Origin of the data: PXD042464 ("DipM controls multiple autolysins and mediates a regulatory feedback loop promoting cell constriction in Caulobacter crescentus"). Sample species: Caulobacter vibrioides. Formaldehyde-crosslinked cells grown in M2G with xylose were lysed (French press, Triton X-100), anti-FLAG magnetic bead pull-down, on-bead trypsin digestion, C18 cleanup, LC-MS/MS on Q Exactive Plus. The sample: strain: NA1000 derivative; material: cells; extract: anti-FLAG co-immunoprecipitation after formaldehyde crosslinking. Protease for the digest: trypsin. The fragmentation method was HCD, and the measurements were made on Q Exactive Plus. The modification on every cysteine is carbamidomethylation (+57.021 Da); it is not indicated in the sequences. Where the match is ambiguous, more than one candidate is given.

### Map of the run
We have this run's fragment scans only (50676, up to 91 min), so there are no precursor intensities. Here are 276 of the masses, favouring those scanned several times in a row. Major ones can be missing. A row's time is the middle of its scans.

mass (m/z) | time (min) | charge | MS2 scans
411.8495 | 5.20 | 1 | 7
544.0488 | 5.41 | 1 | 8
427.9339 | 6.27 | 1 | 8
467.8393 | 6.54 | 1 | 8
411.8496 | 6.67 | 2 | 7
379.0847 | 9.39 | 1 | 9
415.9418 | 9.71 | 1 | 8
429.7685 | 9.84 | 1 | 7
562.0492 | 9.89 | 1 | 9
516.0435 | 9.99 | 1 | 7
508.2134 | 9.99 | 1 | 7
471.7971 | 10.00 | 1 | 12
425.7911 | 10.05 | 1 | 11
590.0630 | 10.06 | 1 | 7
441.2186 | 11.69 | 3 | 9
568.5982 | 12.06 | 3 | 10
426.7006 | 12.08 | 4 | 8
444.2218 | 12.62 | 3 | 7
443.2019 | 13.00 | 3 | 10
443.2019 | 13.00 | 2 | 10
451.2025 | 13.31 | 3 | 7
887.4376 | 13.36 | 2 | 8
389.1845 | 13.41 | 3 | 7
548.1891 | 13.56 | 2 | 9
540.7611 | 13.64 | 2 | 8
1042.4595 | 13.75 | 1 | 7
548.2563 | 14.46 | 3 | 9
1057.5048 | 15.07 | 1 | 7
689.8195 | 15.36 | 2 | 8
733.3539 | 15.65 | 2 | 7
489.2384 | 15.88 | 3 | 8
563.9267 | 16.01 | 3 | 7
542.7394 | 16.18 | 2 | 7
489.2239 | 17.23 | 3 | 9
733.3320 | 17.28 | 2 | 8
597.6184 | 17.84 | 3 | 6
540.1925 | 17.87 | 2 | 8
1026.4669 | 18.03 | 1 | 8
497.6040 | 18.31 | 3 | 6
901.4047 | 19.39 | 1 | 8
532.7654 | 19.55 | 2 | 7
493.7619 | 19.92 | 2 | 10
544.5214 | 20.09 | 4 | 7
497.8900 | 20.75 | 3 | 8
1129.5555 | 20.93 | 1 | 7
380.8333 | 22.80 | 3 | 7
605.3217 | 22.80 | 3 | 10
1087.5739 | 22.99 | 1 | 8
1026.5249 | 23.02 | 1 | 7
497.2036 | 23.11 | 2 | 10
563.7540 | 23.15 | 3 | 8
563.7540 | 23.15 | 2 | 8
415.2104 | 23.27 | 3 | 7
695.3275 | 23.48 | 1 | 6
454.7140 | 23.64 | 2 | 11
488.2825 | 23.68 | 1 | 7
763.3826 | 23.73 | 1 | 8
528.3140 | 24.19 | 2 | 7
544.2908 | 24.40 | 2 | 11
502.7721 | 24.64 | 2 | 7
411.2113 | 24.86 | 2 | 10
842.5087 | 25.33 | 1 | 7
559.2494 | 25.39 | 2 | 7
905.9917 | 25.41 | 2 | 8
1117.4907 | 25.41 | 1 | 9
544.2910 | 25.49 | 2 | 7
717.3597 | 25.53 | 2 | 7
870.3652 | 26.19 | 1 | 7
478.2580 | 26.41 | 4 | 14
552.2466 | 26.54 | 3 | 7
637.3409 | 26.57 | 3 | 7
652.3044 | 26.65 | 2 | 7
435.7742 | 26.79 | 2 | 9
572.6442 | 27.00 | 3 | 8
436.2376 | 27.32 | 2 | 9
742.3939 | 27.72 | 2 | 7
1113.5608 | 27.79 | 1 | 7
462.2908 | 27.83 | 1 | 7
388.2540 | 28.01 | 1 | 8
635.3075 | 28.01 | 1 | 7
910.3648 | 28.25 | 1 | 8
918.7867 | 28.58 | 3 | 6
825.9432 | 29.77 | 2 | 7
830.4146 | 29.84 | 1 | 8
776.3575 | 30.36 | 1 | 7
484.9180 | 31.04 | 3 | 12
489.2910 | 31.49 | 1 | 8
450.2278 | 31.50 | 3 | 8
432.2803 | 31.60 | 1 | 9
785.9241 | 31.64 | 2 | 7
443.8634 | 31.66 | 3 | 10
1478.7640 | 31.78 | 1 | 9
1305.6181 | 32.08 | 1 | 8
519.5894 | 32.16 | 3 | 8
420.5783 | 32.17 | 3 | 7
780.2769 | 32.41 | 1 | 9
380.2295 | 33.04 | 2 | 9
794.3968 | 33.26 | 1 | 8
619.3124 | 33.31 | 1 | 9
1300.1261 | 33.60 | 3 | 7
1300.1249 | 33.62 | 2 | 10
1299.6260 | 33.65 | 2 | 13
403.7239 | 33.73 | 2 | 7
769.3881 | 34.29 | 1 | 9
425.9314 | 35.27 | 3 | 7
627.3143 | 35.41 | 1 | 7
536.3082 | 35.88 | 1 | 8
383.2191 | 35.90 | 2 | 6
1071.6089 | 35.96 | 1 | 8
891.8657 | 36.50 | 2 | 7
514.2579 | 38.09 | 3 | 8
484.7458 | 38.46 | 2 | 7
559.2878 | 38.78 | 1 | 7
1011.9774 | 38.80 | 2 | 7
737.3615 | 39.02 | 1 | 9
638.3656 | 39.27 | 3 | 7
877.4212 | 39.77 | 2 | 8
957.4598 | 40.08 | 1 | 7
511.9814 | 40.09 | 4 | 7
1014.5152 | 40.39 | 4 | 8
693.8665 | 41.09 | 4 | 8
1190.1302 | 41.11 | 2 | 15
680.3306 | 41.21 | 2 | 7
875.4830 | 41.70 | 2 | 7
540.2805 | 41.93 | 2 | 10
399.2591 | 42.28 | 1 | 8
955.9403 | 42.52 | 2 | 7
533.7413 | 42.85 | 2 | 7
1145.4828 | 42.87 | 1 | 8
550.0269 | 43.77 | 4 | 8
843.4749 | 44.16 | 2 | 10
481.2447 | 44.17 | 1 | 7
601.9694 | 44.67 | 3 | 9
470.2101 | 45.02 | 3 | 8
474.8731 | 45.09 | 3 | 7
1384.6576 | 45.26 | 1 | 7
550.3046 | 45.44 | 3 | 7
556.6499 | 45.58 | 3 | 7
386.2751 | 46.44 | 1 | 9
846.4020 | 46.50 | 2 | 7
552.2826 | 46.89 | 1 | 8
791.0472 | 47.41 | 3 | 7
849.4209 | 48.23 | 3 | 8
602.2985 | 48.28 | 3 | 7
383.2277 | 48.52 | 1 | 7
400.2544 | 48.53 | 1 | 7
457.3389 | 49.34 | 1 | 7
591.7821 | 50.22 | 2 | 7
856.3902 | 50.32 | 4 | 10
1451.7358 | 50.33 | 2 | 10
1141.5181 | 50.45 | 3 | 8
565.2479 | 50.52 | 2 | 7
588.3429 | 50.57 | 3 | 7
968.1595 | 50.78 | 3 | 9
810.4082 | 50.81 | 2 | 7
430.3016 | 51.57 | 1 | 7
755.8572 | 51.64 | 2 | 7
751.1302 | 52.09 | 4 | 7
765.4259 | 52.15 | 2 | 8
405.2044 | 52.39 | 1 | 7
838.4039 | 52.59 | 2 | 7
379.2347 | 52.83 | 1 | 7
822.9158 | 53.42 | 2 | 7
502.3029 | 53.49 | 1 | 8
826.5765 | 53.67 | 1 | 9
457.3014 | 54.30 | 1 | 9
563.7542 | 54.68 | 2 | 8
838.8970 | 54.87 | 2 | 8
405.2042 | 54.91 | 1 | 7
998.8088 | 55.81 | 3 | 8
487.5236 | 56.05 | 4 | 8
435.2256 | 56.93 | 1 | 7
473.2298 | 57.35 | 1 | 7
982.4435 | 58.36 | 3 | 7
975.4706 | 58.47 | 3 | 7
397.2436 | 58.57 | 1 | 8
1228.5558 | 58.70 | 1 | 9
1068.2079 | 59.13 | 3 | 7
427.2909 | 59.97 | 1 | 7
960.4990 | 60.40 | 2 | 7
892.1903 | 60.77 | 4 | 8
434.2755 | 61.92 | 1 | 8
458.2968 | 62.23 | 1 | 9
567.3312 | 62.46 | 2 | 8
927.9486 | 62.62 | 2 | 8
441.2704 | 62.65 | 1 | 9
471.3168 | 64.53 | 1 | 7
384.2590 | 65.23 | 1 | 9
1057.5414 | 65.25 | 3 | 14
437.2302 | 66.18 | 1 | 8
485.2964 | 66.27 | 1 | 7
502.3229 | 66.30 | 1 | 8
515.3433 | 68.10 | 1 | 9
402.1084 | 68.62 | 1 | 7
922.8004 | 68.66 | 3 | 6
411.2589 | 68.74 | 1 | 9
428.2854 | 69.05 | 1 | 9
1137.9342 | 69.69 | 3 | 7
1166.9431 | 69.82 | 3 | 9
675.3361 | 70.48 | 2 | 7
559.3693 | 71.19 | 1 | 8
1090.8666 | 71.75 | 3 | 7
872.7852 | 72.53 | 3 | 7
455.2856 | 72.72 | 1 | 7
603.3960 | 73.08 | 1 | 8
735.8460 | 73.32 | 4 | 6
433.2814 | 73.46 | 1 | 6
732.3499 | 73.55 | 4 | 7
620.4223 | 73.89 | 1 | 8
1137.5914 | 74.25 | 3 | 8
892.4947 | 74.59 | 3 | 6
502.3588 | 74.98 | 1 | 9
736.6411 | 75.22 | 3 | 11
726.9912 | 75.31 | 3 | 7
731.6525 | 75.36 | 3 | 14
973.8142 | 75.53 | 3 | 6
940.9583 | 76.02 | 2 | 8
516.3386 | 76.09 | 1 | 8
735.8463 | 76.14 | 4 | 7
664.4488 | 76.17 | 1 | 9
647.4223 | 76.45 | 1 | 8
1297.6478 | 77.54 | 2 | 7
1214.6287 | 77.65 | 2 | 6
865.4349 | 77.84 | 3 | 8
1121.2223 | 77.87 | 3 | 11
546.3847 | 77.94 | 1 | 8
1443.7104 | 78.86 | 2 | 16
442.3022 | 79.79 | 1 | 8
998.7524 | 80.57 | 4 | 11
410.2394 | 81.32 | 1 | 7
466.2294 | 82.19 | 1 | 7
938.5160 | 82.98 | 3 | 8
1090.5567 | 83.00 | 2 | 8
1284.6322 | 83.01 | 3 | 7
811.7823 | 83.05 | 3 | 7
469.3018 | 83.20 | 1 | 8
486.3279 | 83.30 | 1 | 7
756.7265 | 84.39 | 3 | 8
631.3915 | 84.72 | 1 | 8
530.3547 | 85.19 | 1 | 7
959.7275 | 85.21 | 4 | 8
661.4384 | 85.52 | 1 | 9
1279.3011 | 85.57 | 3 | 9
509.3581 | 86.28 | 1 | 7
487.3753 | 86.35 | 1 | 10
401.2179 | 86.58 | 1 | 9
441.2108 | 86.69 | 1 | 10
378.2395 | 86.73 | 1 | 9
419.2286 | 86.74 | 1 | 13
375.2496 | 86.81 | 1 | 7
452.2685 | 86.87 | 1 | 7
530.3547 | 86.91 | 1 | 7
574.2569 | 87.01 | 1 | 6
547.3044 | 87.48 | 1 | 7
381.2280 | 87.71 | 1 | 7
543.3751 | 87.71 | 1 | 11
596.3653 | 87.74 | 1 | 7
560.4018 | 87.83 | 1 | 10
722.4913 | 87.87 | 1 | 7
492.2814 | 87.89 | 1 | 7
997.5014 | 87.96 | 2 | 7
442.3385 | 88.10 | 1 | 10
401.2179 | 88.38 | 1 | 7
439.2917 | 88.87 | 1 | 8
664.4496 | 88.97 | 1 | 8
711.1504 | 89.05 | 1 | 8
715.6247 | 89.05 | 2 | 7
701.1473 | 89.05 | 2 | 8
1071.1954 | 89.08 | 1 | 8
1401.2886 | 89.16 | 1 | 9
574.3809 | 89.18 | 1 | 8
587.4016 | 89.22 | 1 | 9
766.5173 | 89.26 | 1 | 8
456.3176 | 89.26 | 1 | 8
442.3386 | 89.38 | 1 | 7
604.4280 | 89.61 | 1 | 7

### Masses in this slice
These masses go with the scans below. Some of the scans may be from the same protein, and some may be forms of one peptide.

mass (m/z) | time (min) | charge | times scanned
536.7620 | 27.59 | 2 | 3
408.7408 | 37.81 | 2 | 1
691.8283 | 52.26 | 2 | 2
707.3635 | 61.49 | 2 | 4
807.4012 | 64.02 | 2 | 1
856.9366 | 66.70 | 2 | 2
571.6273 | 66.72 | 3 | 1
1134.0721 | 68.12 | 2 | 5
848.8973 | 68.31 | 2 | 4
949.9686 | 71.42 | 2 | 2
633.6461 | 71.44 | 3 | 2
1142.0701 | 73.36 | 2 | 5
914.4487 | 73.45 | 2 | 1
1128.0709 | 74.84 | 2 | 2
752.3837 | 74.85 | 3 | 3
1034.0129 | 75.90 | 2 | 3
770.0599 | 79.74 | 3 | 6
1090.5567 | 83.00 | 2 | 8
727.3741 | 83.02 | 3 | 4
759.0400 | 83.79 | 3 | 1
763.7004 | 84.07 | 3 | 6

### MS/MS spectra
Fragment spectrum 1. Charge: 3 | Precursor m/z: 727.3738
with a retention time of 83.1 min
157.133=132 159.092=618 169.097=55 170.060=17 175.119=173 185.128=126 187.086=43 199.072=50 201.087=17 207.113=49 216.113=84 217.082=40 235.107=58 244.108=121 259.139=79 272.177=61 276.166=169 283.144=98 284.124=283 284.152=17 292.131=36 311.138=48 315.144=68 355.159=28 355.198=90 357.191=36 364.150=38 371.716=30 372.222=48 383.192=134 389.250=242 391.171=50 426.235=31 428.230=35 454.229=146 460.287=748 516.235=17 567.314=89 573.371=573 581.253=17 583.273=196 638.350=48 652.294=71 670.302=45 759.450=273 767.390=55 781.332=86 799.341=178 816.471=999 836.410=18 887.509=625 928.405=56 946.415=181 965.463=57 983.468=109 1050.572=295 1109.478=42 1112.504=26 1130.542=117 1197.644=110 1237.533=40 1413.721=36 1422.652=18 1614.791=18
Possible identities:
  LAPADVAESEFYAGWIALTR	very strong
Protein: Soluble lytic murein transglycosylase SdpA (sdpA, A0A0H3C7P1)
Annotation: 175.119 -> y1 | 276.166 -> y2 | 389.250 -> y3 | 460.287 -> y4 | 573.371 -> y5 | 759.450 -> y6 | 816.471 -> y7 | 887.509 -> y8 | 1050.572 -> y9 | 1197.644 -> y10 | 1413.721 -> y12 | 185.128 -> b2 | 567.314 -> b6 | 638.350 -> b7 | 767.390 -> b8 | 983.468 -> b10 | 1130.542 -> b11 | 259.139 -> y2-NH3 | 372.222 -> y3-NH3 | 371.716 -> y6-NH3(2+) | 836.410 -> b9-H2O | 965.463 -> b10-H2O | 157.133 -> a2 | 169.097 -> internal AP | 199.072 -> internal ES-H2O | 201.087 -> internal AE | 207.113 -> internal YA-CO | 216.113 -> internal GW-CO | 217.082 -> internal ES | 235.107 -> internal YA | 244.108 -> internal GW | 283.144 -> internal FY-CO | 284.124 -> internal PAD | 292.131 -> internal YAG | 311.138 -> internal FY | 315.144 -> internal AGW | 355.159 -> internal APAD | 357.191 -> internal GWI | 364.150 -> internal SEF | 383.192 -> internal PADV | 428.230 -> internal AGWI | 454.229 -> internal PADVA | 583.273 -> internal PADVAE | 159.092 -> imm W

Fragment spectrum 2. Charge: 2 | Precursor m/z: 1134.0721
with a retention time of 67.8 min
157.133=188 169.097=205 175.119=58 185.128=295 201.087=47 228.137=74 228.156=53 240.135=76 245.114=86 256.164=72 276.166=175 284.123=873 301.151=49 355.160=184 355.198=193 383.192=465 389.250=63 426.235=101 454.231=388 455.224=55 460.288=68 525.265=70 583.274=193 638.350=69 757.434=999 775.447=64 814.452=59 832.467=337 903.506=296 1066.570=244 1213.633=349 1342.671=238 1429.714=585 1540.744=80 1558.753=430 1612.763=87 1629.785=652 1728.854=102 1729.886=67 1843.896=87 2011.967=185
Compared with scan 1, the neutral mass is about 87.03 Da heavier. Shared peaks include scan 1's y1, y2, y3 and y4. Shifted by that mass: scan 1's y7 to 903.506 (y8 here).
Possible identities:
  ALAPADVAESEFYAGW[Oxidation]IALTR	moderate
Protein: Soluble lytic murein transglycosylase SdpA (sdpA, A0A0H3C7P1), if the peptide is right
Annotation: 175.119 -> y1 | 276.166 -> y2 | 389.250 -> y3 | 460.288 -> y4 | 775.447 -> y6 | 832.467 -> y7 | 903.506 -> y8 | 1066.570 -> y9 | 1213.633 -> y10 | 1342.671 -> y11 | 1429.714 -> y12 | 1558.753 -> y13 | 1629.785 -> y14 | 1728.854 -> y15 | 1843.896 -> y16 | 2011.967 -> y18 | 185.128 -> b2 | 256.164 -> b3 | 638.350 -> b7 | 757.434 -> y6-H2O | 814.452 -> y7-H2O | 1540.744 -> y13-H2O | 1612.763 -> y14-NH3 | 157.133 -> a2 | 169.097 -> internal AP | 201.087 -> internal AE | 240.135 -> internal APA | 284.123 -> internal PAD | 355.160 -> internal APAD | 383.192 -> internal PADV | 454.231 -> internal PADVA | 583.274 -> internal PADVAE

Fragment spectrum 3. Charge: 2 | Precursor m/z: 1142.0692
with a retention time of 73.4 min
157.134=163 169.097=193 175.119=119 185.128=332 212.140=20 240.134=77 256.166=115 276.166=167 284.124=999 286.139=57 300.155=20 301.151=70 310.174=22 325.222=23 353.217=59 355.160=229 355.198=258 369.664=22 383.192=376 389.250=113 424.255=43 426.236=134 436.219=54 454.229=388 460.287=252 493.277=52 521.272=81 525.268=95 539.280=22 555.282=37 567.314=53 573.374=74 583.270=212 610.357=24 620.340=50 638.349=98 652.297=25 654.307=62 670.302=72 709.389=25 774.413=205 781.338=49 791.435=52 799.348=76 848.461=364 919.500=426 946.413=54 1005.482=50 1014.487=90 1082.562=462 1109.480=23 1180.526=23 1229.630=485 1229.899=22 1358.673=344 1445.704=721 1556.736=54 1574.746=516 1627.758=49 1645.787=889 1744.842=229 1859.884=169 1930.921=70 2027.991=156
Against scan 1, the neutral mass is about 103.02 Da heavier. The peaks in common include that scan's y1, y2, y3, y4 and y5. Shifted by that mass: scan 1's y7 to 919.500 (y8 here).
Possible identities:
  ALAPADVAESEFYAGW[Dioxidation]IALTR	strong
Protein: Soluble lytic murein transglycosylase SdpA (sdpA, A0A0H3C7P1)
Annotation: 175.119 -> y1 | 276.166 -> y2 | 389.250 -> y3 | 460.287 -> y4 | 573.374 -> y5 | 791.435 -> y6 | 848.461 -> y7 | 919.500 -> y8 | 1082.562 -> y9 | 1229.630 -> y10 | 1358.673 -> y11 | 1445.704 -> y12 | 1574.746 -> y13 | 1645.787 -> y14 | 1744.842 -> y15 | 1859.884 -> y16 | 1930.921 -> y17 | 1014.487 -> y18(2+) | 185.128 -> b2 | 256.166 -> b3 | 353.217 -> b4 | 424.255 -> b5 | 539.280 -> b6 | 638.349 -> b7 | 709.389 -> b8 | 774.413 -> y6-NH3 | 1556.736 -> y13-H2O | 1005.482 -> y18-H2O(2+) | 521.272 -> b6-H2O | 620.340 -> b7-H2O | 157.134 -> a2 | 325.222 -> a4 | 610.357 -> a7 | 169.097 -> internal AP | 240.134 -> internal APA | 284.124 -> internal PAD | 286.139 -> internal ADV | 300.155 -> internal VAE | 355.160 -> internal APAD | 383.192 -> internal PADV | 454.229 -> internal PADVA | 583.270 -> internal PADVAE

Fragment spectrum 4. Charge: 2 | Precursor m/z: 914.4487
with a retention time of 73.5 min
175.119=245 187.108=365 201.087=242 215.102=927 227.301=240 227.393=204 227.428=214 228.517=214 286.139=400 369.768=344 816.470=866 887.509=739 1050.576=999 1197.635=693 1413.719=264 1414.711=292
Against scan 1, this peptide measures about 352.22 Da lighter. The peaks in common include that scan's y1, y7, y8, y9, y10 and y12. Shifted by that mass: scan 1's b6 to 215.102 (b2 here), b7 to 286.139 (b3 here).
Possible identities:
  DVAESEFYAGWIALTR	very strong
Protein: Soluble lytic murein transglycosylase SdpA (sdpA, A0A0H3C7P1)
Annotation: 175.119 -> y1 | 816.470 -> y7 | 887.509 -> y8 | 1050.576 -> y9 | 1197.635 -> y10 | 1413.719 -> y12 | 215.102 -> b2 | 286.139 -> b3 | 187.108 -> a2 | 201.087 -> internal AE | 1414.711 -> y12 isotope

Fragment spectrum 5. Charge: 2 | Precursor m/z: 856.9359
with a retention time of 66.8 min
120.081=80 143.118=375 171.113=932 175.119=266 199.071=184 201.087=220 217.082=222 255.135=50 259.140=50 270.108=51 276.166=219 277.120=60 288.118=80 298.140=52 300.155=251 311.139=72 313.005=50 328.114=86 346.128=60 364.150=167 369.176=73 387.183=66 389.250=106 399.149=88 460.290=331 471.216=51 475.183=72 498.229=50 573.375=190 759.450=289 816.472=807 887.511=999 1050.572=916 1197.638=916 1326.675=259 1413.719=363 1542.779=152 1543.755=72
Relative to scan 4, the neutral mass is about 115.03 Da lighter. Recurring here: that scan's y1, y7, y8, y9, y10 and y12. Shifted by that mass: that scan's b3 to 171.113 (b2 here).
Possible identities:
  VAESEFYAGWIALTR	very strong
Protein: Soluble lytic murein transglycosylase SdpA (sdpA, A0A0H3C7P1)
Annotation: 175.119 -> y1 | 276.166 -> y2 | 389.250 -> y3 | 460.290 -> y4 | 573.375 -> y5 | 759.450 -> y6 | 816.472 -> y7 | 887.511 -> y8 | 1050.572 -> y9 | 1197.638 -> y10 | 1326.675 -> y11 | 1413.719 -> y12 | 171.113 -> b2 | 300.155 -> b3 | 387.183 -> b4 | 259.140 -> y2-NH3 | 369.176 -> b4-H2O | 143.118 -> a2 | 199.071 -> internal ES-H2O | 201.087 -> internal AE | 217.082 -> internal ES | 270.108 -> internal AES-H2O | 277.120 -> internal EF | 288.118 -> internal AES | 311.139 -> internal FY | 364.150 -> internal SEF | 120.081 -> imm F

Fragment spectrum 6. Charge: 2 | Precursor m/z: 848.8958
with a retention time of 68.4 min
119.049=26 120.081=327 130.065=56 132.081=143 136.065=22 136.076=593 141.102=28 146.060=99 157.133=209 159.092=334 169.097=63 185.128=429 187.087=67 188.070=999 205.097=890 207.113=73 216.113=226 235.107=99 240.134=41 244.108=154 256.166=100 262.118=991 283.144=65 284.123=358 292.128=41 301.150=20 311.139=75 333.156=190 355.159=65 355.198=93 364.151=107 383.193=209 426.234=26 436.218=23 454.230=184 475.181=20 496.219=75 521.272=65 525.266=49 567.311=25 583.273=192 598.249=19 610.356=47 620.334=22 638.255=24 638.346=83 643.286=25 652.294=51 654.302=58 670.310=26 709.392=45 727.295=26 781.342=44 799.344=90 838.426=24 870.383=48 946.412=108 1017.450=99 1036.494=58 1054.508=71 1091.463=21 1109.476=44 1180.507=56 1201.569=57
Relative to scan 3, this peptide measures about 586.35 Da lighter. The peaks in common include scan 3's b2, b3, b7 and b8. Moved by the same mass: that scan's y7 to 262.118 (y2 here), y8 to 333.156 (y3 here), y9 to 496.219 (y4 here), y10 to 643.286 (y5 here).
Possible identities:
  ALAPADVAESEFYAGW	very strong
Protein: Soluble lytic murein transglycosylase SdpA (sdpA, A0A0H3C7P1)
Annotation: 205.097 -> y1 | 262.118 -> y2 | 333.156 -> y3 | 496.219 -> y4 | 643.286 -> y5 | 185.128 -> b2 | 256.166 -> b3 | 638.346 -> b7 | 709.392 -> b8 | 838.426 -> b9 | 1054.508 -> b11 | 1201.569 -> b12 | 187.087 -> y1-H2O | 244.108 -> y2-H2O | 521.272 -> b6-H2O | 620.334 -> b7-H2O | 1036.494 -> b11-H2O | 157.133 -> a2 | 610.356 -> a7 | 141.102 -> internal AP-CO | 169.097 -> internal AP | 207.113 -> internal YA-CO | 235.107 -> internal YA | 240.134 -> internal APA | 283.144 -> internal FY-CO | 284.123 -> internal PAD | 292.128 -> internal YAG | 311.139 -> internal FY | 355.159 -> internal APAD | 364.151 -> internal SEF | 383.193 -> internal PADV | 454.230 -> internal PADVA | 583.273 -> internal PADVAE | 120.081 -> imm F | 136.076 -> imm Y | 159.092 -> imm W

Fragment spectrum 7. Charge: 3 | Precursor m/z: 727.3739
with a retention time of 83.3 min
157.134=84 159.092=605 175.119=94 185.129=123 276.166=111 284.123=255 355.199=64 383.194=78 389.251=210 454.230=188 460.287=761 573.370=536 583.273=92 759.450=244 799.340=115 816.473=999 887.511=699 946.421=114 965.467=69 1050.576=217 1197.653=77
The same precursor as scan 1 and at about the same time. Shared peaks include that scan's y3, y4, y5, y6, y7, y8, y9 and y10.
Possible identities:
  LAPADVAESEFYAGWIALTR	very strong
Protein: Soluble lytic murein transglycosylase SdpA (sdpA, A0A0H3C7P1)
Annotation: 175.119 -> y1 | 276.166 -> y2 | 389.251 -> y3 | 460.287 -> y4 | 573.370 -> y5 | 759.450 -> y6 | 816.473 -> y7 | 887.511 -> y8 | 1050.576 -> y9 | 1197.653 -> y10 | 185.129 -> b2 | 965.467 -> b10-H2O | 157.134 -> a2 | 284.123 -> internal PAD | 383.194 -> internal PADV | 454.230 -> internal PADVA | 583.273 -> internal PADVAE | 159.092 -> imm W

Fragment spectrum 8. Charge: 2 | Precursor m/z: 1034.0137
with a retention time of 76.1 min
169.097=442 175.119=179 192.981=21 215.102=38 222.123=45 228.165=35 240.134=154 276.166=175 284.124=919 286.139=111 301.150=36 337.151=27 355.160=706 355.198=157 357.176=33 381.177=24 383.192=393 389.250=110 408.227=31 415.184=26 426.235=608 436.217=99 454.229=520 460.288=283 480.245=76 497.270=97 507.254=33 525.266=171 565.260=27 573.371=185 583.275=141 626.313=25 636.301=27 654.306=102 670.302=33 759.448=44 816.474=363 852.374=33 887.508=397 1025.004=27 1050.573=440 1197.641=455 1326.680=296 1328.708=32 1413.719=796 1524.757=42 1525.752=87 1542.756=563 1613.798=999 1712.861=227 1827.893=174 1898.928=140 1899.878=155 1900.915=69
Compared with scan 1, the neutral mass is about 113.09 Da lighter. The peaks in common include scan 1's y4, y5, y6, y7, y8, y9, y10 and y12. Shifted by that mass: that scan's b6 to 454.229 (b5 here), b7 to 525.266 (b6 here), b8 to 654.306 (b7 here).
Possible identities:
  APADVAESEFYAGWIALTR	very strong
Protein: Soluble lytic murein transglycosylase SdpA (sdpA, A0A0H3C7P1)
Annotation: 175.119 -> y1 | 276.166 -> y2 | 389.250 -> y3 | 460.288 -> y4 | 573.371 -> y5 | 759.448 -> y6 | 816.474 -> y7 | 887.508 -> y8 | 1050.573 -> y9 | 1197.641 -> y10 | 1326.680 -> y11 | 1413.719 -> y12 | 1542.756 -> y13 | 1613.798 -> y14 | 1712.861 -> y15 | 1827.893 -> y16 | 1898.928 -> y17 | 169.097 -> b2 | 240.134 -> b3 | 355.160 -> b4 | 454.229 -> b5 | 525.266 -> b6 | 654.306 -> b7 | 1524.757 -> y13-H2O | 222.123 -> b3-H2O | 337.151 -> b4-H2O | 436.217 -> b5-H2O | 507.254 -> b6-H2O | 636.301 -> b7-H2O | 852.374 -> b9-H2O | 426.235 -> a5 | 497.270 -> a6 | 626.313 -> a7 | 1025.004 -> p-H2O(2+) | 215.102 -> internal DV | 284.124 -> internal PAD | 286.139 -> internal ADV | 357.176 -> internal ADVA | 383.192 -> internal PADV | 415.184 -> internal DVAE | 583.275 -> internal PADVAE

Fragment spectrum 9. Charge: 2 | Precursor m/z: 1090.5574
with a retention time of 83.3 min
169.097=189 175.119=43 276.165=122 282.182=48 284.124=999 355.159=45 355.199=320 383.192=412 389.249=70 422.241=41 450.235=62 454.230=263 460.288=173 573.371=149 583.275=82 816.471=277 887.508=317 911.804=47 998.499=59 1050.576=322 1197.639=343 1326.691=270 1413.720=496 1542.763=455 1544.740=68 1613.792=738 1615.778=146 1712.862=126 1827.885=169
The same neutral mass as scan 7, at another charge and at about the same time. The peaks in common include that scan's y2, y3, y4, y5, y7, y8, y9 and y10.
Possible identities:
  LAPADVAESEFYAGWIALTR	very strong
Protein: Soluble lytic murein transglycosylase SdpA (sdpA, A0A0H3C7P1)
Annotation: 175.119 -> y1 | 276.165 -> y2 | 389.249 -> y3 | 460.288 -> y4 | 573.371 -> y5 | 816.471 -> y7 | 887.508 -> y8 | 1050.576 -> y9 | 1197.639 -> y10 | 1326.691 -> y11 | 1413.720 -> y12 | 1542.763 -> y13 | 1613.792 -> y14 | 1712.862 -> y15 | 1827.885 -> y16 | 998.499 -> y18(2+) | 282.182 -> b3 | 450.235 -> b5-H2O | 169.097 -> internal AP | 284.124 -> internal PAD | 355.159 -> internal APAD | 383.192 -> internal PADV | 454.230 -> internal PADVA | 583.275 -> internal PADVAE

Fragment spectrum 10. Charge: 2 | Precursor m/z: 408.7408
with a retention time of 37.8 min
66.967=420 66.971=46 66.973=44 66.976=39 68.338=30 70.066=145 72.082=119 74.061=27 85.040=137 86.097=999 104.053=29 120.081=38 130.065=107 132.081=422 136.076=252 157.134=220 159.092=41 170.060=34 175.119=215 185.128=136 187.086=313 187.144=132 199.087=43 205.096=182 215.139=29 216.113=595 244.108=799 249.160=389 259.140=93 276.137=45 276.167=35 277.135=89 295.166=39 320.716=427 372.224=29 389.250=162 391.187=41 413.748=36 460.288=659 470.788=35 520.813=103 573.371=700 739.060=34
Compared with scan 5, the neutral mass is about 896.39 Da lighter. Shared peaks include scan 5's y1, y2, y3, y4 and y5.
Possible identities:
  GWIALTR	very strong
Protein: Soluble lytic murein transglycosylase SdpA (sdpA, A0A0H3C7P1)
Annotation: 175.119 -> y1 | 276.167 -> y2 | 389.250 -> y3 | 460.288 -> y4 | 573.371 -> y5 | 244.108 -> b2 | 259.140 -> y2-NH3 | 372.224 -> y3-NH3 | 216.113 -> a2 | 157.134 -> internal IA-CO | 185.128 -> internal IA | 187.144 -> internal LT-CO | 215.139 -> internal LT | 74.061 -> imm T | 86.097 -> imm L/I | 159.092 -> imm W

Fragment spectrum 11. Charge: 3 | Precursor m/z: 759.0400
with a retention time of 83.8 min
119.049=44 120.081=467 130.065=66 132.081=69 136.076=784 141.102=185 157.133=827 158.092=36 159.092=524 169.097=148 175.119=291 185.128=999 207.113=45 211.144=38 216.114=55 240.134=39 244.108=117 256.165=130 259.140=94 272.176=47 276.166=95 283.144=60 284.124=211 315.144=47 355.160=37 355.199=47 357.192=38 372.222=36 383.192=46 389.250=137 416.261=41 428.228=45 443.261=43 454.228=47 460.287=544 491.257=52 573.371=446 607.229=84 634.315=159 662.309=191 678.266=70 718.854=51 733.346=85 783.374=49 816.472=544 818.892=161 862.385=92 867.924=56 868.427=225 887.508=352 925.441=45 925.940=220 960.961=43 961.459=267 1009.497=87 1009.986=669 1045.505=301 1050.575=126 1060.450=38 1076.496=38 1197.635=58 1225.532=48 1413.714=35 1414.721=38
Relative to scan 3, the neutral mass is about 8.03 Da lighter. Shared peaks include that scan's b2, b3, y1, y2, y3, y4 and y5.
Possible identities:
  ALAPADVAESEFYAGWIALTR with an aluminium ion in place of three protons (+23.958 Da); the site is not settled	strong
Protein: Soluble lytic murein transglycosylase SdpA (sdpA, A0A0H3C7P1)
Annotation: 175.119 -> y1 | 276.166 -> y2 | 389.250 -> y3 | 460.287 -> y4 | 573.371 -> y5 | 816.472 -> y7 | 887.508 -> y8 | 1050.575 -> y9 | 1197.635 -> y10 | 1413.714 -> y12 | 185.128 -> b2 | 256.165 -> b3 | 662.309 -> b7 | 733.346 -> b8 | 862.385 -> b9 | 1225.532 -> b12 | 158.092 -> y1-NH3 | 259.140 -> y2-NH3 | 372.222 -> y3-NH3 | 443.261 -> y4-NH3 | 1060.450 -> b11-H2O | 157.133 -> a2 | 634.315 -> a7 | 141.102 -> internal AP-CO | 169.097 -> internal AP | 216.114 -> internal GW-CO | 240.134 -> internal APA | 244.108 -> internal GW | 315.144 -> internal AGW | 357.192 -> internal GWI | 428.228 -> internal AGWI | 607.229 -> internal PAD[Cation:Al]VAE | 120.081 -> imm F | 136.076 -> imm Y | 159.092 -> imm W | 1414.721 -> y12 isotope

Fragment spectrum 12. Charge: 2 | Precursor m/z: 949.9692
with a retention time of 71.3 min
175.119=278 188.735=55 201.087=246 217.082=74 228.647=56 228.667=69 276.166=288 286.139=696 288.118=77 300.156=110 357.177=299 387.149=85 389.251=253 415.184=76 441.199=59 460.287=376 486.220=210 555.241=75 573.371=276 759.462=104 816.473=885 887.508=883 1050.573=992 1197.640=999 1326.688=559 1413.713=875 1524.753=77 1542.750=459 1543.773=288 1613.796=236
Relative to scan 4, the neutral mass is about 71.04 Da heavier. Recurring here: scan 4's y1, y7, y8, y9, y10 and y12. Moved by the same mass: that scan's b2 to 286.139 (b3 here), b3 to 357.177 (b4 here).
Possible identities:
  ADVAESEFYAGWIALTR	very strong
Protein: Soluble lytic murein transglycosylase SdpA (sdpA, A0A0H3C7P1)
Annotation: 175.119 -> y1 | 276.166 -> y2 | 389.251 -> y3 | 460.287 -> y4 | 573.371 -> y5 | 816.473 -> y7 | 887.508 -> y8 | 1050.573 -> y9 | 1197.640 -> y10 | 1326.688 -> y11 | 1413.713 -> y12 | 1542.750 -> y13 | 1613.796 -> y14 | 286.139 -> b3 | 357.177 -> b4 | 486.220 -> b5 | 1524.753 -> y13-H2O | 555.241 -> b6-H2O | 201.087 -> internal AE | 217.082 -> internal ES | 288.118 -> internal AES | 300.156 -> internal VAE | 415.184 -> internal DVAE

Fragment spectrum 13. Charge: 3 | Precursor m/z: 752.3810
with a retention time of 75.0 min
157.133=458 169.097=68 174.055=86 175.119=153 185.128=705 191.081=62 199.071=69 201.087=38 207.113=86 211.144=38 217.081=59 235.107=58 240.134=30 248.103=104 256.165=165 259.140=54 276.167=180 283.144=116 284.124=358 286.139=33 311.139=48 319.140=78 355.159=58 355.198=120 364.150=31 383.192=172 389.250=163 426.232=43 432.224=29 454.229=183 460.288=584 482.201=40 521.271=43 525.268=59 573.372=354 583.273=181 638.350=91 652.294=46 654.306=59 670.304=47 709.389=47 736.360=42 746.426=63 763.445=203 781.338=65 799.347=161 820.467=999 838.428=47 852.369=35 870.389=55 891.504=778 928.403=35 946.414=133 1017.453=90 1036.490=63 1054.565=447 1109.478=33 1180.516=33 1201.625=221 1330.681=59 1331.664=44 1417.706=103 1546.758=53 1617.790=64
Against scan 11, this peptide measures about 19.98 Da lighter. Shared peaks include that scan's b2, b3, y1, y2, y3, y4 and y5.
Possible identities:
  ALAPADVAESEFYAGW[Trp->Kynurenin]IALTR	strong
Protein: Soluble lytic murein transglycosylase SdpA (sdpA, A0A0H3C7P1)
Annotation: 175.119 -> y1 | 276.167 -> y2 | 389.250 -> y3 | 460.288 -> y4 | 573.372 -> y5 | 763.445 -> y6 | 820.467 -> y7 | 891.504 -> y8 | 1054.565 -> y9 | 1201.625 -> y10 | 1330.681 -> y11 | 1417.706 -> y12 | 1546.758 -> y13 | 1617.790 -> y14 | 185.128 -> b2 | 256.165 -> b3 | 638.350 -> b7 | 709.389 -> b8 | 838.428 -> b9 | 259.140 -> y2-NH3 | 746.426 -> y6-NH3 | 521.271 -> b6-H2O | 1036.490 -> b11-H2O | 157.133 -> a2 | 169.097 -> internal AP | 199.071 -> internal ES-H2O | 201.087 -> internal AE | 207.113 -> internal YA-CO | 217.081 -> internal ES | 235.107 -> internal YA | 240.134 -> internal APA | 248.103 -> internal GW[Trp->Kynurenin] | 283.144 -> internal FY-CO | 284.124 -> internal PAD | 286.139 -> internal ADV | 311.139 -> internal FY | 319.140 -> internal AGW[Trp->Kynurenin] | 355.159 -> internal APAD | 364.150 -> internal SEF | 383.192 -> internal PADV | 432.224 -> internal AGW[Trp->Kynurenin]I | 454.229 -> internal PADVA | 482.201 -> internal YAGW[Trp->Kynurenin] | 583.273 -> internal PADVAE

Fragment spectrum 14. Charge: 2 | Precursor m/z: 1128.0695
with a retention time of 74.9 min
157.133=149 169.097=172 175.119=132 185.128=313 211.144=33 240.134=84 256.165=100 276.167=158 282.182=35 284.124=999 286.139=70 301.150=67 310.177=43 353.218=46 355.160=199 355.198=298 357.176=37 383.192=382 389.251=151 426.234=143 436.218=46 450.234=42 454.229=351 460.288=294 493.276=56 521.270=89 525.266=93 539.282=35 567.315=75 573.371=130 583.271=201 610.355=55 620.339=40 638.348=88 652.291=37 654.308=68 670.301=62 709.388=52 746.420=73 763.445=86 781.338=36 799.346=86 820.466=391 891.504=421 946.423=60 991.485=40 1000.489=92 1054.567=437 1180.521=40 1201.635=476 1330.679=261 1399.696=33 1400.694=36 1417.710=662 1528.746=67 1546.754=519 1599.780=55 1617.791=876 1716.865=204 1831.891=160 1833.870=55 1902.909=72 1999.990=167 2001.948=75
The same neutral mass as scan 13, in a different charge state and at about the same time. The peaks in common include scan 13's y7, y8, y9, y10, y11, y12, y13 and y14.
Possible identities:
  ALAPADVAESEFYAGW[Trp->Kynurenin]IALTR	strong
Protein: Soluble lytic murein transglycosylase SdpA (sdpA, A0A0H3C7P1)
Annotation: 175.119 -> y1 | 276.167 -> y2 | 389.251 -> y3 | 460.288 -> y4 | 573.371 -> y5 | 763.445 -> y6 | 820.466 -> y7 | 891.504 -> y8 | 1054.567 -> y9 | 1201.635 -> y10 | 1330.679 -> y11 | 1417.710 -> y12 | 1546.754 -> y13 | 1617.791 -> y14 | 1716.865 -> y15 | 1831.891 -> y16 | 1902.909 -> y17 | 1999.990 -> y18 | 1000.489 -> y18(2+) | 185.128 -> b2 | 256.165 -> b3 | 353.218 -> b4 | 539.282 -> b6 | 638.348 -> b7 | 709.388 -> b8 | 746.420 -> y6-NH3 | 1399.696 -> y12-H2O | 1400.694 -> y12-NH3 | 1528.746 -> y13-H2O | 1599.780 -> y14-H2O | 991.485 -> y18-H2O(2+) | 521.270 -> b6-H2O | 620.339 -> b7-H2O | 157.133 -> a2 | 610.355 -> a7 | 169.097 -> internal AP | 240.134 -> internal APA | 282.182 -> internal LAP | 284.124 -> internal PAD | 286.139 -> internal ADV | 355.160 -> internal APAD | 357.176 -> internal ADVA | 383.192 -> internal PADV | 454.229 -> internal PADVA | 583.271 -> internal PADVAE

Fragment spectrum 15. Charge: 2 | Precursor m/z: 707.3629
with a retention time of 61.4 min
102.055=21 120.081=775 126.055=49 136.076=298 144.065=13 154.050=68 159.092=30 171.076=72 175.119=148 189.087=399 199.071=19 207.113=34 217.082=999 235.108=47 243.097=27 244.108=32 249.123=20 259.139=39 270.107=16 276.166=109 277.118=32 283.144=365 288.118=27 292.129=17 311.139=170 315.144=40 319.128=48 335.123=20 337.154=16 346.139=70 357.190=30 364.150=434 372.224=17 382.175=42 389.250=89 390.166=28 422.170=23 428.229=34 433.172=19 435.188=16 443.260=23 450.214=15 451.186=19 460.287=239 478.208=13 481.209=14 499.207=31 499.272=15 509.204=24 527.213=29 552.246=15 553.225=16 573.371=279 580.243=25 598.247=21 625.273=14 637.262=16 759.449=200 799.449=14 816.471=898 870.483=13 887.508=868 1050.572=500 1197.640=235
Relative to scan 5, the neutral mass is about 299.15 Da lighter. Recurring here: scan 5's y3, y4, y5, y6, y7, y8, y9 and y10.
Possible identities:
  SEFYAGWIALTR	very strong
Protein: Soluble lytic murein transglycosylase SdpA (sdpA, A0A0H3C7P1)
Annotation: 175.119 -> y1 | 276.166 -> y2 | 389.250 -> y3 | 460.287 -> y4 | 573.371 -> y5 | 759.449 -> y6 | 816.471 -> y7 | 887.508 -> y8 | 1050.572 -> y9 | 1197.640 -> y10 | 217.082 -> b2 | 364.150 -> b3 | 527.213 -> b4 | 598.247 -> b5 | 259.139 -> y2-NH3 | 372.224 -> y3-NH3 | 443.260 -> y4-NH3 | 799.449 -> y7-NH3 | 870.483 -> y8-NH3 | 199.071 -> b2-H2O | 346.139 -> b3-H2O | 509.204 -> b4-H2O | 580.243 -> b5-H2O | 637.262 -> b6-H2O | 189.087 -> a2 | 207.113 -> internal YA-CO | 235.108 -> internal YA | 244.108 -> internal GW | 249.123 -> internal EF-CO | 277.118 -> internal EF | 283.144 -> internal FY-CO | 292.129 -> internal YAG | 311.139 -> internal FY | 315.144 -> internal AGW | 357.190 -> internal GWI | 382.175 -> internal FYA | 428.229 -> internal AGWI | 478.208 -> internal YAGW | 102.055 -> imm E | 120.081 -> imm F | 136.076 -> imm Y | 159.092 -> imm W

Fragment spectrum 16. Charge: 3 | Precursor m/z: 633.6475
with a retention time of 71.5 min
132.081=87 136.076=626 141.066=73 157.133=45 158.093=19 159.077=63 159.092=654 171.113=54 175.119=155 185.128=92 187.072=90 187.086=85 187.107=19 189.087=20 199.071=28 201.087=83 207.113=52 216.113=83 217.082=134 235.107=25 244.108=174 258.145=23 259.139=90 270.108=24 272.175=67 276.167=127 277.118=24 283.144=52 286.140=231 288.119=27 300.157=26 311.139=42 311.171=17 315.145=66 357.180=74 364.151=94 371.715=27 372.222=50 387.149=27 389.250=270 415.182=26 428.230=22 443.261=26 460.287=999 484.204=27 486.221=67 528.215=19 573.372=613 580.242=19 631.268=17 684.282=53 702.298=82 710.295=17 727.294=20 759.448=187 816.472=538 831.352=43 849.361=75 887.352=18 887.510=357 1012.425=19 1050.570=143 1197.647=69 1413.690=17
The same neutral mass as scan 12, at another charge and at about the same time. Shared peaks include that scan's y2, y3, y4, y5, y7, y8, y9 and y10.
Possible identities:
  ADVAESEFYAGWIALTR	very strong
Protein: Soluble lytic murein transglycosylase SdpA (sdpA, A0A0H3C7P1)
Annotation: 175.119 -> y1 | 276.167 -> y2 | 389.250 -> y3 | 460.287 -> y4 | 573.372 -> y5 | 759.448 -> y6 | 816.472 -> y7 | 887.510 -> y8 | 1050.570 -> y9 | 1197.647 -> y10 | 187.072 -> b2 | 286.140 -> b3 | 357.180 -> b4 | 486.221 -> b5 | 702.298 -> b7 | 849.361 -> b8 | 1012.425 -> b9 | 158.093 -> y1-NH3 | 259.139 -> y2-NH3 | 372.222 -> y3-NH3 | 443.261 -> y4-NH3 | 371.715 -> y6-NH3(2+) | 684.282 -> b7-H2O | 831.352 -> b8-H2O | 159.077 -> a2 | 258.145 -> a3 | 157.133 -> internal IA-CO | 171.113 -> internal VA | 185.128 -> internal IA | 189.087 -> internal ES-CO | 199.071 -> internal ES-H2O | 201.087 -> internal AE | 207.113 -> internal YA-CO | 216.113 -> internal GW-CO | 217.082 -> internal ES | 235.107 -> internal YA | 244.108 -> internal GW | 270.108 -> internal AES-H2O | 277.118 -> internal EF | 283.144 -> internal FY-CO | 288.119 -> internal AES | 300.157 -> internal VAE | 311.139 -> internal FY | 315.145 -> internal AGW | 364.151 -> internal SEF | 415.182 -> internal DVAE | 428.230 -> internal AGWI | 136.076 -> imm Y | 159.092 -> imm W

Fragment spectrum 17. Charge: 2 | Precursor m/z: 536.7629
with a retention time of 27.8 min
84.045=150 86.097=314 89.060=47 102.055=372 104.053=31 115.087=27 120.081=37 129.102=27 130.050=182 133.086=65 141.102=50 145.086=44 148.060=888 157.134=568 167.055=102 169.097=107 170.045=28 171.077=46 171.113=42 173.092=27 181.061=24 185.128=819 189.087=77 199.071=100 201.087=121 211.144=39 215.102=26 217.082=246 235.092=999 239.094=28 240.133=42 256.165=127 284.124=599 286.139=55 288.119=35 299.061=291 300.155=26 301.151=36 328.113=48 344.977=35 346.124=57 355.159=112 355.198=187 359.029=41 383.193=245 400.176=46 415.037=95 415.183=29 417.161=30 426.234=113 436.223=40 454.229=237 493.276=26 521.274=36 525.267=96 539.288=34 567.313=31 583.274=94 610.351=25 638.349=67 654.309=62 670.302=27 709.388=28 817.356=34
Against scan 6, the neutral mass is about 624.27 Da lighter. The peaks in common include scan 6's b2, b3, b7 and b8.
Possible identities:
  ALAPADVAESE	very strong
Protein: Soluble lytic murein transglycosylase SdpA (sdpA, A0A0H3C7P1)
Annotation: 148.060 -> y1 | 235.092 -> y2 | 817.356 -> y8 | 185.128 -> b2 | 256.165 -> b3 | 539.288 -> b6 | 638.349 -> b7 | 709.388 -> b8 | 130.050 -> y1-H2O | 217.082 -> y2-H2O | 346.124 -> y3-H2O | 417.161 -> y4-H2O | 521.274 -> b6-H2O | 157.134 -> a2 | 141.102 -> internal AP-CO | 169.097 -> internal AP | 171.113 -> internal VA | 173.092 -> internal AE-CO | 201.087 -> internal AE | 215.102 -> internal DV | 240.133 -> internal APA | 284.124 -> internal PAD | 286.139 -> internal ADV | 288.119 -> internal AES | 300.155 -> internal VAE | 355.159 -> internal APAD | 383.193 -> internal PADV | 415.183 -> internal DVAE | 454.229 -> internal PADVA | 583.274 -> internal PADVAE | 84.045 -> imm E-H2O | 86.097 -> imm L/I | 102.055 -> imm E

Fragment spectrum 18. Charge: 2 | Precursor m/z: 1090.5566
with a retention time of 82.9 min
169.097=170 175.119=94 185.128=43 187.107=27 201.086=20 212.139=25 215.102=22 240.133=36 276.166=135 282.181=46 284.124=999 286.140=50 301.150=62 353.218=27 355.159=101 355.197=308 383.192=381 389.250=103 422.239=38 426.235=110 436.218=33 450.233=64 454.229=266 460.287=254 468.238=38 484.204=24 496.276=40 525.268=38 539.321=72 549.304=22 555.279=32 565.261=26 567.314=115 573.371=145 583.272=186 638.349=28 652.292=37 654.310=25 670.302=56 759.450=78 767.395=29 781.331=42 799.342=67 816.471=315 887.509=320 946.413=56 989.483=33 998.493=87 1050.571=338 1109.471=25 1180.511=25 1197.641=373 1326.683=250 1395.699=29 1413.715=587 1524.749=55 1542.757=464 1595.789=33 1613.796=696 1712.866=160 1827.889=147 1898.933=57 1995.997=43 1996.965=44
Same neutral mass as scan 1, in a different charge state and at about the same time. The peaks in common include scan 1's y4, y5, y6, y7, y8, y9, y10 and y12.
Possible identities:
  LAPADVAESEFYAGWIALTR	very strong
Protein: Soluble lytic murein transglycosylase SdpA (sdpA, A0A0H3C7P1)
Annotation: 175.119 -> y1 | 276.166 -> y2 | 389.250 -> y3 | 460.287 -> y4 | 573.371 -> y5 | 759.450 -> y6 | 816.471 -> y7 | 887.509 -> y8 | 1050.571 -> y9 | 1197.641 -> y10 | 1326.683 -> y11 | 1413.715 -> y12 | 1542.757 -> y13 | 1613.796 -> y14 | 1712.866 -> y15 | 1827.889 -> y16 | 1898.933 -> y17 | 998.493 -> y18(2+) | 185.128 -> b2 | 282.181 -> b3 | 353.218 -> b4 | 567.314 -> b6 | 638.349 -> b7 | 767.395 -> b8 | 1395.699 -> y12-H2O | 1524.749 -> y13-H2O | 1595.789 -> y14-H2O | 989.483 -> y18-H2O(2+) | 450.233 -> b5-H2O | 549.304 -> b6-H2O | 539.321 -> a6 | 169.097 -> internal AP | 187.107 -> internal DV-CO | 201.086 -> internal AE | 215.102 -> internal DV | 240.133 -> internal APA | 284.124 -> internal PAD | 286.140 -> internal ADV | 355.159 -> internal APAD | 383.192 -> internal PADV | 454.229 -> internal PADVA | 583.272 -> internal PADVAE

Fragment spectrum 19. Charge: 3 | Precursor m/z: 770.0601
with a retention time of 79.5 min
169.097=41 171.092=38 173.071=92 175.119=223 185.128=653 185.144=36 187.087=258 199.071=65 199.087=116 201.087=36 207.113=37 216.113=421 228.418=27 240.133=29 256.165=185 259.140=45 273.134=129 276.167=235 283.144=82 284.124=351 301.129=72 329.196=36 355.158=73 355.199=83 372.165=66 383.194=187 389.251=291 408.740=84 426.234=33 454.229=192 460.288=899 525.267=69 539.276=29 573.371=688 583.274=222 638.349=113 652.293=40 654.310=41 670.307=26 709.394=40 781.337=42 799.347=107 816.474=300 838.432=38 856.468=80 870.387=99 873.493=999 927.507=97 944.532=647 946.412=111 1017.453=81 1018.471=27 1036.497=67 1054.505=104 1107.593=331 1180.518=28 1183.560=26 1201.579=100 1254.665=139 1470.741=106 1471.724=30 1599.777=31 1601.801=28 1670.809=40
Possible identities: unidentified

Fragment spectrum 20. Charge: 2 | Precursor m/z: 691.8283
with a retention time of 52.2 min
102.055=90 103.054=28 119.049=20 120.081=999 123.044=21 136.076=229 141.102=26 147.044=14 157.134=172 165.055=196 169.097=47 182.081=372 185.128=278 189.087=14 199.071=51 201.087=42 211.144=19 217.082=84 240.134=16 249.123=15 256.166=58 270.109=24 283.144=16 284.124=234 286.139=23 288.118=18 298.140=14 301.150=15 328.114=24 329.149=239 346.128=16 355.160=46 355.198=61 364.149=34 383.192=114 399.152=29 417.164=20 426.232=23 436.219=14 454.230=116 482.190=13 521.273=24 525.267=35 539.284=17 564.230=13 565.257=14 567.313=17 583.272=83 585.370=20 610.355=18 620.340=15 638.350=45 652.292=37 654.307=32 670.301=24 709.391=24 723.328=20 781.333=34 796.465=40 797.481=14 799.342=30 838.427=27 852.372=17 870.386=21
Against scan 17, this peptide measures about 310.13 Da heavier. Recurring here: scan 17's b2, b3, b6, b7 and b8.
Possible identities:
  ALAPADVAESEFY	very strong
Protein: Soluble lytic murein transglycosylase SdpA (sdpA, A0A0H3C7P1)
Annotation: 182.081 -> y1 | 329.149 -> y2 | 185.128 -> b2 | 256.166 -> b3 | 539.284 -> b6 | 638.350 -> b7 | 709.391 -> b8 | 838.427 -> b9 | 521.273 -> b6-H2O | 620.340 -> b7-H2O | 157.134 -> a2 | 610.355 -> a7 | 141.102 -> internal AP-CO | 169.097 -> internal AP | 189.087 -> internal ES-CO | 199.071 -> internal ES-H2O | 201.087 -> internal AE | 217.082 -> internal ES | 240.134 -> internal APA | 270.109 -> internal AES-H2O | 284.124 -> internal PAD | 286.139 -> internal ADV | 288.118 -> internal AES | 355.160 -> internal APAD | 364.149 -> internal SEF | 383.192 -> internal PADV | 417.164 -> internal AESE | 454.230 -> internal PADVA | 583.272 -> internal PADVAE | 102.055 -> imm E | 120.081 -> imm F | 136.076 -> imm Y

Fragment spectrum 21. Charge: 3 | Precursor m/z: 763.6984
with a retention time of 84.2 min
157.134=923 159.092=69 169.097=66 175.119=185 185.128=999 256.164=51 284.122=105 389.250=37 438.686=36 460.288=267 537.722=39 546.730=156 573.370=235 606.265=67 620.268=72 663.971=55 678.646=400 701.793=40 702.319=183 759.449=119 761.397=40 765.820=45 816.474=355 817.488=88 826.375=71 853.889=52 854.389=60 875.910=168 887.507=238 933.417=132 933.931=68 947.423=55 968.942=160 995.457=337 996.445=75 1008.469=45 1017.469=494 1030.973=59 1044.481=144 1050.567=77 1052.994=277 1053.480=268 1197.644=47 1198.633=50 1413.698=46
Compared with scan 3, the neutral mass is about 5.95 Da heavier. Shared peaks include scan 3's b2, b3, y1, y3, y4 and y5. Shifted by that mass, divided by the ion's charge: that scan's y18(2+) to 1017.469.
Possible identities:
  ALAPADVAESEFYAGWIALTR with a calcium ion in place of two protons (+37.947 Da); the site is not settled	strong
Protein: Soluble lytic murein transglycosylase SdpA (sdpA, A0A0H3C7P1)
Annotation: 175.119 -> y1 | 389.250 -> y3 | 460.288 -> y4 | 573.370 -> y5 | 759.449 -> y6 | 816.474 -> y7 | 887.507 -> y8 | 1050.567 -> y9 | 1197.644 -> y10 | 1413.698 -> y12 | 826.375 -> y14(2+) | 875.910 -> y15(2+) | 933.417 -> y16(2+) | 968.942 -> y17(2+) | 1017.469 -> y18(2+) | 678.646 -> y18(3+) | 1052.994 -> y19(2+) | 185.128 -> b2 | 256.164 -> b3 | 1008.469 -> y18-H2O(2+) | 1044.481 -> y19-NH3(2+) | 157.134 -> a2 | 169.097 -> internal AP | 284.122 -> internal PAD | 159.092 -> imm W

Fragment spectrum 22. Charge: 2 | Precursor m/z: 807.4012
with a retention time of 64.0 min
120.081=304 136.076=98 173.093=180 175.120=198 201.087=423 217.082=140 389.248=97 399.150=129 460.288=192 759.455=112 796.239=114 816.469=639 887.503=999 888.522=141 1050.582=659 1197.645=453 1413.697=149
Against scan 5, the neutral mass is about 99.07 Da lighter. Shared peaks include scan 5's y3, y4, y6, y7, y8, y9, y10 and y12. Moved by the same mass: scan 5's b3 to 201.087 (b2 here).
Possible identities:
  AESEFYAGWIALTR	very strong
Protein: Soluble lytic murein transglycosylase SdpA (sdpA, A0A0H3C7P1)
Annotation: 175.120 -> y1 | 389.248 -> y3 | 460.288 -> y4 | 759.455 -> y6 | 816.469 -> y7 | 887.503 -> y8 | 1050.582 -> y9 | 1197.645 -> y10 | 1413.697 -> y12 | 201.087 -> b2 | 399.150 -> b4-H2O | 173.093 -> a2 | 217.082 -> internal ES | 120.081 -> imm F | 136.076 -> imm Y

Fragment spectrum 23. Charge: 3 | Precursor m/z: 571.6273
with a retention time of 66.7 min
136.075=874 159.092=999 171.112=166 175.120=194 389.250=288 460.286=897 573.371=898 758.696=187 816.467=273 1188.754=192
Same neutral mass as scan 5, at another charge and at about the same time. Shared peaks include that scan's b2, y1, y3, y4, y5 and y7.
Possible identities:
  VAESEFYAGWIALTR	strong
Protein: Soluble lytic murein transglycosylase SdpA (sdpA, A0A0H3C7P1)
Annotation: 175.120 -> y1 | 389.250 -> y3 | 460.286 -> y4 | 573.371 -> y5 | 816.467 -> y7 | 171.112 -> b2 | 136.075 -> imm Y | 159.092 -> imm W

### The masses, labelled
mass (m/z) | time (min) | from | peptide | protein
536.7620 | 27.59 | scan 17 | ALAPADVAESE | sdpA
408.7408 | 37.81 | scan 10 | GWIALTR | sdpA
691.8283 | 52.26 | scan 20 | ALAPADVAESEFY | sdpA
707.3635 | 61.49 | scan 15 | SEFYAGWIALTR | sdpA
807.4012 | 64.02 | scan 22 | AESEFYAGWIALTR | sdpA
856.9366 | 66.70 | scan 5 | VAESEFYAGWIALTR | sdpA
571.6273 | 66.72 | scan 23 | VAESEFYAGWIALTR | sdpA
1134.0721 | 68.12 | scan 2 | ALAPADVAESEFYAGW[Oxidation]IALTR (uncertain) | sdpA, if the peptide is right
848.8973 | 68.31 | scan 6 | ALAPADVAESEFYAGW | sdpA
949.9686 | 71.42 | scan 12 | ADVAESEFYAGWIALTR | sdpA
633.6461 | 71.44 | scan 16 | ADVAESEFYAGWIALTR | sdpA
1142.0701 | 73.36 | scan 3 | ALAPADVAESEFYAGW[Dioxidation]IALTR | sdpA
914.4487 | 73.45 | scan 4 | DVAESEFYAGWIALTR | sdpA
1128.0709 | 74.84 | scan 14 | ALAPADVAESEFYAGW[Trp->Kynurenin]IALTR | sdpA
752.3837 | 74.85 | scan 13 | ALAPADVAESEFYAGW[Trp->Kynurenin]IALTR | sdpA
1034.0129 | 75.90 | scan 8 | APADVAESEFYAGWIALTR | sdpA
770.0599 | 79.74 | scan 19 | unknown | -
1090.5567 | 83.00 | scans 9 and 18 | LAPADVAESEFYAGWIALTR | sdpA
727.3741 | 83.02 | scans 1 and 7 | LAPADVAESEFYAGWIALTR | sdpA
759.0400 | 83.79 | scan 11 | ALAPADVAESEFYAGWIALTR, carrying an aluminium ion in place of three protons (+23.958 Da) at an undetermined site | sdpA
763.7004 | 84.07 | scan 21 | ALAPADVAESEFYAGWIALTR and a calcium ion in place of two protons (+37.947 Da), position not fixed by the fragments | sdpA

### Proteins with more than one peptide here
- Scans 1, 3, 4, 5, 6, 7, 8, 9, 10, 11, 12, 13, 14, 15, 16, 17, 18, 20, 21, 22 and 23: 12 peptides of Soluble lytic murein transglycosylase SdpA (sdpA, A0A0H3C7P1). These scans cover residues 332-352 of its 699 residues. Scan 2 may belong here too.